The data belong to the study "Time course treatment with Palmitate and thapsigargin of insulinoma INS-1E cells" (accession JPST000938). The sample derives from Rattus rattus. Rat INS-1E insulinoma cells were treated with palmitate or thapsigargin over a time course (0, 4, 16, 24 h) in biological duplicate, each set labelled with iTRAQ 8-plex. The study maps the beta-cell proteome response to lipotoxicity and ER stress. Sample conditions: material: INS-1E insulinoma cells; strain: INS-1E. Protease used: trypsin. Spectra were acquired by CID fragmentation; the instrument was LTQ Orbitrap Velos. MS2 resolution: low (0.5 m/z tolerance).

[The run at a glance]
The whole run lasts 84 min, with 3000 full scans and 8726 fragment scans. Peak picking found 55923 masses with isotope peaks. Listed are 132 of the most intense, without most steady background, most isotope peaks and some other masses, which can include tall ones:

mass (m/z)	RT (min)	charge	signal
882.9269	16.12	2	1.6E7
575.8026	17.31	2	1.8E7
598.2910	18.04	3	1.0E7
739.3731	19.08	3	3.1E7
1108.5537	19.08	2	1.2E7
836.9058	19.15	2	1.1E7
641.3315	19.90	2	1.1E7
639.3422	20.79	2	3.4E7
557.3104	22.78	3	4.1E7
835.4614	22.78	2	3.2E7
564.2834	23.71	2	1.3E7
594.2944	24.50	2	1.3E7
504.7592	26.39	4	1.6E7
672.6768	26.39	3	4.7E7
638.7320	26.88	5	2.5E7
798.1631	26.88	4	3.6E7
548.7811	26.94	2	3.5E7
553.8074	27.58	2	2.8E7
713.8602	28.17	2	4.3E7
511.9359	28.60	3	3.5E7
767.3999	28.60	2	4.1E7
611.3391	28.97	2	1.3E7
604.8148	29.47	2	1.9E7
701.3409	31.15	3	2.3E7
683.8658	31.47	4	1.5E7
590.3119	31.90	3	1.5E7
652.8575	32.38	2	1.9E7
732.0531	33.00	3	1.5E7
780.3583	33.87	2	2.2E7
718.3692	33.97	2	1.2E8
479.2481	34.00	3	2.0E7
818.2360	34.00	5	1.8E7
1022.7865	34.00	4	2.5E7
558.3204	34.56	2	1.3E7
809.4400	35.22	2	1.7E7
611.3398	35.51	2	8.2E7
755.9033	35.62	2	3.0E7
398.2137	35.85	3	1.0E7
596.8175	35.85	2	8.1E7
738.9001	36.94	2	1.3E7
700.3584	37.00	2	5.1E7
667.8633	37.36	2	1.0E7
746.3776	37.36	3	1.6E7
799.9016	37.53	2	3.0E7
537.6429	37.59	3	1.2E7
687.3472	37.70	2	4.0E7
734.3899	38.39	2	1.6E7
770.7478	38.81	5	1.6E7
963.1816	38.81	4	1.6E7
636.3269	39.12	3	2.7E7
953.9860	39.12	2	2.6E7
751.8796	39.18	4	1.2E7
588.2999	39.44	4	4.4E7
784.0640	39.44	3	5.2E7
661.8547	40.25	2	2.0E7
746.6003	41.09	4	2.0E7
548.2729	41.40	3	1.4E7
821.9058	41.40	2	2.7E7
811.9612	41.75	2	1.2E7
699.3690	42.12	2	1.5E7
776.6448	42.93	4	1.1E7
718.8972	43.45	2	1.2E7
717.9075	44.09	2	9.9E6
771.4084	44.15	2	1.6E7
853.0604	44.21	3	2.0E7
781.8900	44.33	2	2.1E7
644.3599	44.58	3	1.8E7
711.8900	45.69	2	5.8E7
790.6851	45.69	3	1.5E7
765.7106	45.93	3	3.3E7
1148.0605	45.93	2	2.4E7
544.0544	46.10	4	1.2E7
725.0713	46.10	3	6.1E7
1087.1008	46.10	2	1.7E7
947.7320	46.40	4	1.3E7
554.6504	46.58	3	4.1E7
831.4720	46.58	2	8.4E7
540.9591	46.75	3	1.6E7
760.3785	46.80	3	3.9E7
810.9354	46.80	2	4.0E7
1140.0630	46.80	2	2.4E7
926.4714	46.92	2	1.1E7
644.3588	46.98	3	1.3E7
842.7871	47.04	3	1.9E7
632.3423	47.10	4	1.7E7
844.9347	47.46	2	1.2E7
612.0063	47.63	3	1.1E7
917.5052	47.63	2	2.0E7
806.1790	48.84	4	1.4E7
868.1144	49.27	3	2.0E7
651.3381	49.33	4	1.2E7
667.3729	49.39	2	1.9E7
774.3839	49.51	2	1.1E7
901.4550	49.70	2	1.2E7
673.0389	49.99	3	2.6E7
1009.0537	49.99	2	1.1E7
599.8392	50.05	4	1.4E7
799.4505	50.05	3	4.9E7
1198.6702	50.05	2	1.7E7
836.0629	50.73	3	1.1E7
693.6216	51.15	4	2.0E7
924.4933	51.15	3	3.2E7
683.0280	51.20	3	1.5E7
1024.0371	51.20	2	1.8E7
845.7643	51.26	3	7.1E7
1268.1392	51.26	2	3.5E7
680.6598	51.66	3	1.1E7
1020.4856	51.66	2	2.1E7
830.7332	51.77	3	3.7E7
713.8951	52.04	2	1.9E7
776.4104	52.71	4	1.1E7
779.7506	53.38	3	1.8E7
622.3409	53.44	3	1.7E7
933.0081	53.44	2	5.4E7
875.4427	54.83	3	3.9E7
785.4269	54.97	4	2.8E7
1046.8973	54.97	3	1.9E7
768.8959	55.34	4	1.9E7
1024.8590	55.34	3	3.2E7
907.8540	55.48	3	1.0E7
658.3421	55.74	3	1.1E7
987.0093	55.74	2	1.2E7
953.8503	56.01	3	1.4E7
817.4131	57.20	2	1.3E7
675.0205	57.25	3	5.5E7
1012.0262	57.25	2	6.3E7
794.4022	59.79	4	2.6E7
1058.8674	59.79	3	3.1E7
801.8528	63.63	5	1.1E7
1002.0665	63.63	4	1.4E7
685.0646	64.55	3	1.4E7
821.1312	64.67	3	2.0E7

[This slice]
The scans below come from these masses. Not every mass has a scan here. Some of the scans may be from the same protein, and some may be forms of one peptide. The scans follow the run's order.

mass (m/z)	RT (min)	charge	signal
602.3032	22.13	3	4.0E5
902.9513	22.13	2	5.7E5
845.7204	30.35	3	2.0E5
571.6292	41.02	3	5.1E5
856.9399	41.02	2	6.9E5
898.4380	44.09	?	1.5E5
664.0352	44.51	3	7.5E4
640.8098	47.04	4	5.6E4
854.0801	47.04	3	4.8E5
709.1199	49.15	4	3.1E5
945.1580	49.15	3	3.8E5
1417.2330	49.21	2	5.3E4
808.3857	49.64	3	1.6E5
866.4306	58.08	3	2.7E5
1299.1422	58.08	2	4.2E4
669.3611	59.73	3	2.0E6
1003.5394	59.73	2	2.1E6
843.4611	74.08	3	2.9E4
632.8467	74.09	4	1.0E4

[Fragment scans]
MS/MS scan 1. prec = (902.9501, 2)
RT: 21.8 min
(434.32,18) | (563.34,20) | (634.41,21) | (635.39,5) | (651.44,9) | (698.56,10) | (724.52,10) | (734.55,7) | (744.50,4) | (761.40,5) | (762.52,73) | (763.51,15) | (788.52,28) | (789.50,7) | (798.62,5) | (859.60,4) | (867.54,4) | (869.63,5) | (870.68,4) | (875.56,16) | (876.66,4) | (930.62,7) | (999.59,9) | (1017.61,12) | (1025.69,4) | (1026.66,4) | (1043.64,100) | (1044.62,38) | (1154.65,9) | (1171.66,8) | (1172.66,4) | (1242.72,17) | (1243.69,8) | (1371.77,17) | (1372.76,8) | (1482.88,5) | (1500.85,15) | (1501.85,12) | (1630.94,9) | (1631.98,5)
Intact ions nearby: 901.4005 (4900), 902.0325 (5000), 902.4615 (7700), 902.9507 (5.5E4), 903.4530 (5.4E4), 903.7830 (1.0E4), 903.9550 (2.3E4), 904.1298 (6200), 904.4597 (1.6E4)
Match: (itraq8)-EEAQPASPSSVQDR (near certain)
From: MIA SH3 domain ER export factor 3 (Mia3, A0ABK0LMS4, Rattus norvegicus)
What each peak is: 434.32 is b1, 563.34 is b2, 634.41 is b3, 635.39 is b3 iso1, 734.55 is a4, 744.50 is b4-H2O, 762.52 is b4, 763.51 is b4 iso1, 788.52 is y7, 789.50 is y7 iso1, 859.60 is b5, 875.56 is y8, 876.66 is y8 iso1, 930.62 is b6, 999.59 is b7-H2O, 1017.61 is b7, 1025.69 is y10-H2O, 1043.64 is y10, 1044.62 is y10 iso1, 1154.65 is y11-NH3, 1171.66 is y11, 1172.66 is y11 iso1, 1242.72 is y12, 1243.69 is y12 iso1, 1371.77 is y13, 1372.76 is y13 iso1, 1630.94 is b13, 1631.98 is b13 iso1

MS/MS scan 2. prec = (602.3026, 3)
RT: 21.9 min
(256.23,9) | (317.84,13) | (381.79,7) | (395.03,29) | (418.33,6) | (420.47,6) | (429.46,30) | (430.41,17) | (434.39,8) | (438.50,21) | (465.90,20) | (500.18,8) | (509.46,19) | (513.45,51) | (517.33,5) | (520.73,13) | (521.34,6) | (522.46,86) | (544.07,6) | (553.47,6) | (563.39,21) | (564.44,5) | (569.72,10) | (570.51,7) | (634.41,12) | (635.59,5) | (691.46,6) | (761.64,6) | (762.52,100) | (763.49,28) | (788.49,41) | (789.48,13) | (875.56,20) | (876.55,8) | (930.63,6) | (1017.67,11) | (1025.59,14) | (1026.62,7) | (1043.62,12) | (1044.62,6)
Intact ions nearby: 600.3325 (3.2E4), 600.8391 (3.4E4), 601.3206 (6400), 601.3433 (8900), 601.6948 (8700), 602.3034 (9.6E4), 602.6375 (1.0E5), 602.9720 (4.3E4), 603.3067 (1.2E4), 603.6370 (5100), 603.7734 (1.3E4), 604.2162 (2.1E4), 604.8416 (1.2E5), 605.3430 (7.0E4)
Same neutral mass as scan 1, at another charge and at about the same time. Shared peaks include scan 1's b2, b3, b4, b6, b7, y7, y8 and y10.
Match: (itraq8)-EEAQPASPSSVQDR (near certain)
From: MIA SH3 domain ER export factor 3 (Mia3, A0ABK0LMS4, Rattus norvegicus)
What each peak is: 317.84 is b3^2+, 381.79 is b4^2+, 395.03 is y7^2+, 418.33 is y3, 429.46 is y8-H2O^2+, 434.39 is b1, 438.50 is y8^2+, 509.46 is b7^2+, 513.45 is y10-H2O^2+, 517.33 is y4, 522.46 is y10^2+, 563.39 is b2, 564.44 is b2 iso1, 634.41 is b3, 635.59 is b3 iso1, 691.46 is y6, 762.52 is b4, 763.49 is b4 iso1, 788.49 is y7, 789.48 is y7 iso1, 875.56 is y8, 876.55 is y8 iso1, 930.63 is b6, 1017.67 is b7, 1025.59 is y10-H2O, 1043.62 is y10, 1044.62 is y10 iso1

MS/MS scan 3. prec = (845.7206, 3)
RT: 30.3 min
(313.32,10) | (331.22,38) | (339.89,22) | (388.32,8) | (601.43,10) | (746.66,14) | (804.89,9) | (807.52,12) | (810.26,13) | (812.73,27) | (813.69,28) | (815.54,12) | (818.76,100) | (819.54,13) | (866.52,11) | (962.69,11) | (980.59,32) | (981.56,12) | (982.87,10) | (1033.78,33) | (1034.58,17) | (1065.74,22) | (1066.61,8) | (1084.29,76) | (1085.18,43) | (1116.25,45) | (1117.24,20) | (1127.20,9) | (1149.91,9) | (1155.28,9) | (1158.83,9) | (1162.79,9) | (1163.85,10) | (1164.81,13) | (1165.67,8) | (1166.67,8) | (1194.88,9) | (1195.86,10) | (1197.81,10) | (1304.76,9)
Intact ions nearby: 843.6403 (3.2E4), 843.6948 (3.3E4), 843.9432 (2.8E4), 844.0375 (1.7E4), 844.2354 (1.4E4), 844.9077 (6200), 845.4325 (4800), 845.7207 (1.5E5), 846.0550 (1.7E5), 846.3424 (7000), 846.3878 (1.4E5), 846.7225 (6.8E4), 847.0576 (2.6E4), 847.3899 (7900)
Match: (itraq8)-TTSSANNPNLM(ox)YQDECDRR (likely)
From: RNA helicase (Ddx17, A6HSS3, Rattus norvegicus), if the peptide is right
What each peak is: 313.32 is y2-H2O, 331.22 is y2, 339.89 is y5^2+, 388.32 is y6-H2O^2+, 866.52 is b6, 980.59 is b7, 981.56 is b7 iso1, 1065.74 is y18^2+, 1084.29 is y8, 1085.18 is y8 iso1, 1304.76 is b10

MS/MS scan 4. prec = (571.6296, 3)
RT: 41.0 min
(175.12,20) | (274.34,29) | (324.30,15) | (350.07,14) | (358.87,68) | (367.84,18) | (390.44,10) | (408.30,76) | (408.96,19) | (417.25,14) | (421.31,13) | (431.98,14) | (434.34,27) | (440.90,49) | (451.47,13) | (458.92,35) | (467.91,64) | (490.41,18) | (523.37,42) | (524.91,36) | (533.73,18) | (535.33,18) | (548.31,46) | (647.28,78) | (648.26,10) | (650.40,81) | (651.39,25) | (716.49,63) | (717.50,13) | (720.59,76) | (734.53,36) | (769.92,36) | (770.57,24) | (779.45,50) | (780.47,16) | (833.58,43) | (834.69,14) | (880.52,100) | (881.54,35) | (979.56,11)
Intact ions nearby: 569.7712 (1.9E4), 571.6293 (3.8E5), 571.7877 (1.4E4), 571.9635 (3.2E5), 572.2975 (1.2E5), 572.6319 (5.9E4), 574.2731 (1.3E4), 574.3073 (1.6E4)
Match: (itraq8)-ENVSVTEDNFVR (near certain)
From: Crystallin zeta like 1 (Cryzl1, Q5XI39, Rattus norvegicus)
What each peak is: 175.12 is y1, 274.34 is y2, 324.30 is b3^2+, 367.84 is b4^2+, 390.44 is y6^2+, 421.31 is y3, 431.98 is y7-H2O^2+, 434.34 is b1, 440.90 is y7^2+, 458.92 is b6-H2O^2+, 467.91 is b6^2+, 490.41 is y8^2+, 523.37 is b7-H2O^2+, 533.73 is y9^2+, 535.33 is y4, 548.31 is b2, 650.40 is y5, 651.39 is y5 iso1, 716.49 is b4-H2O, 720.59 is b10^2+, 734.53 is b4, 769.92 is b11^2+, 779.45 is y6, 780.47 is y6 iso1, 833.58 is b5, 834.69 is b5 iso1, 880.52 is y7, 881.54 is y7 iso1, 979.56 is y8

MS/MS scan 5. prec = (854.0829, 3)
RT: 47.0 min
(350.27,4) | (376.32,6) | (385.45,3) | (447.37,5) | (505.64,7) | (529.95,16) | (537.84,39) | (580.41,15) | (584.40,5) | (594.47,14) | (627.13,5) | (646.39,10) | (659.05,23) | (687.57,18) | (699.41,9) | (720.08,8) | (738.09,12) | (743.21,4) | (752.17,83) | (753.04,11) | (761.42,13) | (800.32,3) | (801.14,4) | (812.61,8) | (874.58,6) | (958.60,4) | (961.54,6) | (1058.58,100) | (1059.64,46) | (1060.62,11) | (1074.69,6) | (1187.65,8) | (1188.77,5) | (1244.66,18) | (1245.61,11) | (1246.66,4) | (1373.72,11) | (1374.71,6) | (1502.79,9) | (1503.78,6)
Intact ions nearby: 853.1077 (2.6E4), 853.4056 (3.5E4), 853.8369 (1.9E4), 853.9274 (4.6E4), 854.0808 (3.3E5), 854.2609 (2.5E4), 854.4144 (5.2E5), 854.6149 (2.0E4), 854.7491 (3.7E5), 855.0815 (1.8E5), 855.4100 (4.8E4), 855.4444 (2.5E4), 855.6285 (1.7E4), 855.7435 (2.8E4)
Match: (itraq8)-AAHDLM(ox)DIEGEPSLDC(cam)TPIR (near certain)
From: Microtubule-actin cross-linking factor 1 (Macf1, D3ZHV2, Rattus norvegicus)
What each peak is: 350.27 is b4^2+, 376.32 is b1, 385.45 is y3, 447.37 is b2, 529.95 is y9^2+, 537.84 is b7^2+, 584.40 is b3, 594.47 is y10^2+ or b8^2+, 646.39 is y5, 659.05 is b9^2+, 687.57 is y12^2+ or b10^2+, 699.41 is b4, 752.17 is b11^2+, 761.42 is y6, 800.32 is b12^2+, 812.61 is b5, 874.58 is y7, 961.54 is y8, 1058.58 is y9, 1059.64 is y9 iso1, 1074.69 is b7, 1244.66 is y11, 1245.61 is y11 iso1, 1373.72 is y12 or b10, 1502.79 is b11, 1503.78 is b11 iso1

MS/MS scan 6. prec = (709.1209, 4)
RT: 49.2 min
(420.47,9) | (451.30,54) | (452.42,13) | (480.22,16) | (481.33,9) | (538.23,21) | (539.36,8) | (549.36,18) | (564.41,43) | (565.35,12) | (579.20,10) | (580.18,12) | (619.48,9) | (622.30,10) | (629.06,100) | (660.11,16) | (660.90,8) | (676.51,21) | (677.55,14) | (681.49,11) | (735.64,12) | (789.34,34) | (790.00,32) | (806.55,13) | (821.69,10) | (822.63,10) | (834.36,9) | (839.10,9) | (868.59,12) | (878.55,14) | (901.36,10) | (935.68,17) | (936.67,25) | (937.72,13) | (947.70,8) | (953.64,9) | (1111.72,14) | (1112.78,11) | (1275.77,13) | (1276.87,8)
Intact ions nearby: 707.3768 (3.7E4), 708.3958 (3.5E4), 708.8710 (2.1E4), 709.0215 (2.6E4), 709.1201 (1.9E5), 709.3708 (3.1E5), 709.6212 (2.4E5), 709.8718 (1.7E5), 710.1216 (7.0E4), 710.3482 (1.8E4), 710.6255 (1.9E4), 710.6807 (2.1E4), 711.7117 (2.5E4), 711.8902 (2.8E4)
Match: (itraq8)-YQM(ox)GDQNVYPGPIDNSGLLK(itraq8) (very likely)
From: Ubiquitin carboxyl-terminal hydrolase 15 (Usp15, Q9R085, Rattus norvegicus)
What each peak is: 451.30 is y1, 452.42 is y1 iso1, 564.41 is y2, 565.35 is y2 iso1, 629.06 is b8^2+, 789.34 is y12^2+, 821.69 is y5, 839.10 is y13^2+, 935.68 is y6

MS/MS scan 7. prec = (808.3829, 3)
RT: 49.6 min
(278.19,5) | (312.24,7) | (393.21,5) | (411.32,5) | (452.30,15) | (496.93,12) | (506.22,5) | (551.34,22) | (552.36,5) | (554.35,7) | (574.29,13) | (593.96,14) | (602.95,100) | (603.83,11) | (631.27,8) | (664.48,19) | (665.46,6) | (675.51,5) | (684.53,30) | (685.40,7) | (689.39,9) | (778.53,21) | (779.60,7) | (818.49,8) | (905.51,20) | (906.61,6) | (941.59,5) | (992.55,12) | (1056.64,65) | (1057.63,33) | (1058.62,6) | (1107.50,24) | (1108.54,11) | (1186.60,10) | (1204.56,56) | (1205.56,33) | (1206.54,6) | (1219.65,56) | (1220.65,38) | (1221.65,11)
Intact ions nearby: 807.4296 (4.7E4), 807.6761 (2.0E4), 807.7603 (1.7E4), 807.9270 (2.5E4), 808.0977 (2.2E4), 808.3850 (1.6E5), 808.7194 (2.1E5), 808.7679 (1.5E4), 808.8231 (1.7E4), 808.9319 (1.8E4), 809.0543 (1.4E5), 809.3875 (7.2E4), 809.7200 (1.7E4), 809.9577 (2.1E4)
Match: (itraq8)-FVINYDYPN(deam)SSEDYVHR (near certain)
From: RNA helicase (Ddx17, A6HSS3, Rattus norvegicus)
What each peak is: 312.24 is y2, 393.21 is y3-H2O, 411.32 is y3, 452.30 is b1, 496.93 is y8^2+, 551.34 is b2, 552.36 is b2 iso1, 554.35 is y9^2+, 574.29 is y4, 593.96 is y10-H2O^2+, 602.95 is y10^2+, 664.48 is b3, 665.46 is b3 iso1, 675.51 is y11-H2O^2+, 684.53 is y11^2+, 689.39 is y5, 778.53 is b4, 779.60 is b4 iso1, 818.49 is y6, 905.51 is y7, 906.61 is y7 iso1, 941.59 is b5, 992.55 is y8, 1056.64 is b6 or b15^2+, 1107.50 is y9, 1108.54 is y9 iso1, 1186.60 is y10-H2O, 1204.56 is y10, 1205.56 is y10 iso1, 1219.65 is b7, 1220.65 is b7 iso1

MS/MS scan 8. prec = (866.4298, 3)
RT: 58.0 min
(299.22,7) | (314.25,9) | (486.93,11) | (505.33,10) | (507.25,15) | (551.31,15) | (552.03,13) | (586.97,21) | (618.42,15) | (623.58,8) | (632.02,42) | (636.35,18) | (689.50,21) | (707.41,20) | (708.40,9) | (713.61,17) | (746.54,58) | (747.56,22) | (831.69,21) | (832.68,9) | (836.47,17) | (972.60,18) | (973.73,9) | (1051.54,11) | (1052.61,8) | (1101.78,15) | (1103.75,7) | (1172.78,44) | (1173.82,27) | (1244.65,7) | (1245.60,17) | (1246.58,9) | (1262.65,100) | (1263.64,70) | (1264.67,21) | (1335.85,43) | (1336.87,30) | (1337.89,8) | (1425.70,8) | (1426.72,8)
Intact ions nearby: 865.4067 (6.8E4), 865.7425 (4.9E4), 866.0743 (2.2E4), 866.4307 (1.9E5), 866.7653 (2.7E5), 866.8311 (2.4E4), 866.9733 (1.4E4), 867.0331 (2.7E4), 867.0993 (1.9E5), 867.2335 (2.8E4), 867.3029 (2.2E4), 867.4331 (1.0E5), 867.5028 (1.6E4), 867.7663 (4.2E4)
Match: (itraq8)-EALAGLLEAYPNSQEAENW(diox)R (very likely)
From: Microtubule-actin cross-linking factor 1 (Macf1, D3ZHV2, Rattus norvegicus)
What each peak is: 486.93 is b7^2+, 505.33 is b2, 507.25 is y3, 586.97 is b9^2+, 618.42 is b3, 632.02 is y10^2+, 636.35 is y4, 689.50 is b4, 707.41 is y5, 708.40 is y5 iso1, 713.61 is y11^2+, 746.54 is b5, 747.56 is b5 iso1, 836.47 is y6, 972.60 is b7 or b16-H2O^2+, 1051.54 is y8, 1052.61 is y8 iso1, 1101.78 is b8, 1172.78 is b9, 1173.82 is b9 iso1, 1244.65 is y10-H2O, 1245.60 is y10-NH3, 1246.58 is y10-NH3 iso1, 1262.65 is y10, 1263.64 is y10 iso1, 1335.85 is b10, 1336.87 is b10 iso1, 1425.70 is y11, 1426.72 is y11 iso1

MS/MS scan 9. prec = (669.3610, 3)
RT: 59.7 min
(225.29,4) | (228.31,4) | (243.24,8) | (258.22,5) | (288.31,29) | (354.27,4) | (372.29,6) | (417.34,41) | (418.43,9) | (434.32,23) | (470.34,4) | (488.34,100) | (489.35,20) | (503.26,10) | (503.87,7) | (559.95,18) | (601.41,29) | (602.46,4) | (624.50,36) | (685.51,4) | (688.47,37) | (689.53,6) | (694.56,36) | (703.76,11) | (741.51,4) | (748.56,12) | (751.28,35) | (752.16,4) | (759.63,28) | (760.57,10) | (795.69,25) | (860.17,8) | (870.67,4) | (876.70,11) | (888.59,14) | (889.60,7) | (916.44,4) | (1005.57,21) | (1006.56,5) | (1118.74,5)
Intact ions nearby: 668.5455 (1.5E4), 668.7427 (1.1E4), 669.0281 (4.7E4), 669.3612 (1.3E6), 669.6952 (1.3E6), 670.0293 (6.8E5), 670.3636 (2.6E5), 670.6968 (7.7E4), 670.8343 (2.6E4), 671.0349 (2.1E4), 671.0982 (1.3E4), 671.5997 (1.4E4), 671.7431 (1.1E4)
Match: (itraq8)-ESQVQELEASLAELR (near certain)
From: Golgin subfamily A member 2 (Golga2, Q62839, Rattus norvegicus)
What each peak is: 288.31 is y2, 417.34 is y3, 418.43 is y3 iso1, 434.32 is b1, 470.34 is y4-H2O, 488.34 is y4, 489.35 is y4 iso1, 503.26 is b6^2+ or b2-H2O, 559.95 is b7^2+, 601.41 is y5, 602.46 is y5 iso1, 624.50 is b8^2+, 688.47 is y6, 689.53 is y6 iso1, 694.56 is b10-H2O^2+, 703.76 is b10^2+, 741.51 is y7-H2O, 748.56 is b4, 751.28 is b11-H2O^2+, 759.63 is y7, 760.57 is y7 iso1, 795.69 is b12^2+, 860.17 is b13^2+, 876.70 is b5, 888.59 is y8, 889.60 is y8 iso1, 916.44 is b14^2+, 1005.57 is b6, 1006.56 is b6 iso1, 1118.74 is b7

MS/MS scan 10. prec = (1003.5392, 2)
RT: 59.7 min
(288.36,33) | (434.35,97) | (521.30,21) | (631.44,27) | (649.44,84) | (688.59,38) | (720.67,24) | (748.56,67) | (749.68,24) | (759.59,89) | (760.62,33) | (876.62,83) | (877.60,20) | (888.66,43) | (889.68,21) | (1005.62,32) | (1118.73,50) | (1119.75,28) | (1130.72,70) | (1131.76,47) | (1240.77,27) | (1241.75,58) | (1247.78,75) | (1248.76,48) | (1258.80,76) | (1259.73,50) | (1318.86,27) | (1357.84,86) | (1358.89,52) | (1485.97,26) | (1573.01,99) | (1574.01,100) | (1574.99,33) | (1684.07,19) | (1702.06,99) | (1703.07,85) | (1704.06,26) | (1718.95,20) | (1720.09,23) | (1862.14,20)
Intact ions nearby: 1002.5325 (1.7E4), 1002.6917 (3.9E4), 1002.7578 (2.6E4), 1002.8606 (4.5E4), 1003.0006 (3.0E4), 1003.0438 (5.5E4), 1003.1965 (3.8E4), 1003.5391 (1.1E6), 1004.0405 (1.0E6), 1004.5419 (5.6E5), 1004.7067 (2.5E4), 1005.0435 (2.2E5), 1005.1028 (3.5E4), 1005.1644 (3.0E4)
Same neutral mass as scan 9, at another charge and at about the same time. Shared peaks include that scan's b4, b5, b6, b7, y2, y6, y7 and y8.
Match: (itraq8)-ESQVQELEASLAELR (near certain)
From: Golgin subfamily A member 2 (Golga2, Q62839, Rattus norvegicus)
What each peak is: 288.36 is y2, 434.35 is b1, 521.30 is b2, 631.44 is b3-H2O, 649.44 is b3, 688.59 is y6, 720.67 is a4, 748.56 is b4, 749.68 is b4 iso1, 759.59 is y7, 760.62 is y7 iso1, 876.62 is b5, 877.60 is b5 iso1, 888.66 is y8, 889.68 is y8 iso1, 1005.62 is b6, 1118.73 is b7, 1119.75 is b7 iso1, 1130.72 is y10, 1131.76 is y10 iso1, 1240.77 is y11-H2O, 1241.75 is y11-NH3, 1247.78 is b8, 1248.76 is b8 iso1, 1258.80 is y11, 1259.73 is y11 iso1, 1318.86 is b9, 1357.84 is y12, 1358.89 is y12 iso1, 1485.97 is y13, 1573.01 is y14, 1574.01 is y14 iso1, 1718.95 is b13, 1720.09 is b13 iso1

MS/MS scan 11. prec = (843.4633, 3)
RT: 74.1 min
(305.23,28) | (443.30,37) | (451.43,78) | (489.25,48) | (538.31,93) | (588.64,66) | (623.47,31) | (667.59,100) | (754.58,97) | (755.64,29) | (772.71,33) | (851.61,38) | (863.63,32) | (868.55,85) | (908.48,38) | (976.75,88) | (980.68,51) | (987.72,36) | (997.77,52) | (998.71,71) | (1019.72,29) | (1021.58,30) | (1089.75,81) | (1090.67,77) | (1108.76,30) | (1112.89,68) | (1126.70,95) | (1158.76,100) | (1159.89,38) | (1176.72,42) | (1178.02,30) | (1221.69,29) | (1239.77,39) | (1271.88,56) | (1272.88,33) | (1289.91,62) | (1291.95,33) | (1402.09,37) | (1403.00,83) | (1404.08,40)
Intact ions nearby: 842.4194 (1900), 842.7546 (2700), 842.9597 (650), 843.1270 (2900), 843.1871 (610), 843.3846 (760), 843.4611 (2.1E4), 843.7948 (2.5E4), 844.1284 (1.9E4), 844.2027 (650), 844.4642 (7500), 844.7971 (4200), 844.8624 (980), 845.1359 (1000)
Match: (itraq8)-AIVDC(cam)IISIIEENSESK(itraq8) (near certain)
From: Coatomer subunit gamma-1 (Copg1, Q4AEF8, Rattus norvegicus)
What each peak is: 451.43 is y1, 538.31 is y2, 588.64 is b3, 667.59 is y3, 754.58 is y4, 755.64 is y4 iso1, 863.63 is b5, 868.55 is y5, 976.75 is b6, 997.77 is y6, 1089.75 is b7, 1108.76 is y7-H2O, 1126.70 is y7, 1176.72 is b8, 1221.69 is y8-H2O, 1239.77 is y8, 1289.91 is b9, 1403.00 is b10, 1404.08 is b10 iso1

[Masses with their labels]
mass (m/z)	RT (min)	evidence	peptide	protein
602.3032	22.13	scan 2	(itraq8)-EEAQPASPSSVQDR	Mia3
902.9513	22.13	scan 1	(itraq8)-EEAQPASPSSVQDR	Mia3
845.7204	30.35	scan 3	(itraq8)-TTSSANNPNLM(ox)YQDECDRR (uncertain)	Ddx17, if the peptide is right
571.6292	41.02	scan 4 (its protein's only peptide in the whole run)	(itraq8)-ENVSVTEDNFVR	Cryzl1 (rests on one peptide)
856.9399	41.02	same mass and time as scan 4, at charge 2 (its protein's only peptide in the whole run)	(itraq8)-ENVSVTEDNFVR	Cryzl1 (rests on one peptide)
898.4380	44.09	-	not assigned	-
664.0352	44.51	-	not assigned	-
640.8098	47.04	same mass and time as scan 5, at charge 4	(itraq8)-AAHDLM(ox)DIEGEPSLDC(cam)TPIR	Macf1
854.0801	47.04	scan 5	(itraq8)-AAHDLM(ox)DIEGEPSLDC(cam)TPIR	Macf1
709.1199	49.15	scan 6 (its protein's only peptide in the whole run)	(itraq8)-YQM(ox)GDQNVYPGPIDNSGLLK(itraq8)	Usp15 (rests on one peptide)
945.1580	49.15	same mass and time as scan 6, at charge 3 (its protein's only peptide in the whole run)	(itraq8)-YQM(ox)GDQNVYPGPIDNSGLLK(itraq8)	Usp15 (rests on one peptide)
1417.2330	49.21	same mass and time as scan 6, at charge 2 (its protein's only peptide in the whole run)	(itraq8)-YQM(ox)GDQNVYPGPIDNSGLLK(itraq8)	Usp15 (rests on one peptide)
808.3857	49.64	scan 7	(itraq8)-FVINYDYPN(deam)SSEDYVHR	Ddx17
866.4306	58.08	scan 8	(itraq8)-EALAGLLEAYPNSQEAENW(diox)R	Macf1
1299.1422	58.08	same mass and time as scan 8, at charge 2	(itraq8)-EALAGLLEAYPNSQEAENW(diox)R	Macf1
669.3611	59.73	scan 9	(itraq8)-ESQVQELEASLAELR	Golga2
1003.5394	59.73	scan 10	(itraq8)-ESQVQELEASLAELR	Golga2
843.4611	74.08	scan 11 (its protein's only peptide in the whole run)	(itraq8)-AIVDC(cam)IISIIEENSESK(itraq8)	Copg1 (rests on one peptide)
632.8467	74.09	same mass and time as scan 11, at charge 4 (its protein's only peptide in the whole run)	(itraq8)-AIVDC(cam)IISIIEENSESK(itraq8)	Copg1 (rests on one peptide)

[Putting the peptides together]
- Scans 5 and 8: 2 peptides of Microtubule-actin cross-linking factor 1 (Macf1, D3ZHV2, Rattus norvegicus). These scans cover residues 1997-2016 and 2462-2481 of its 5430 residues.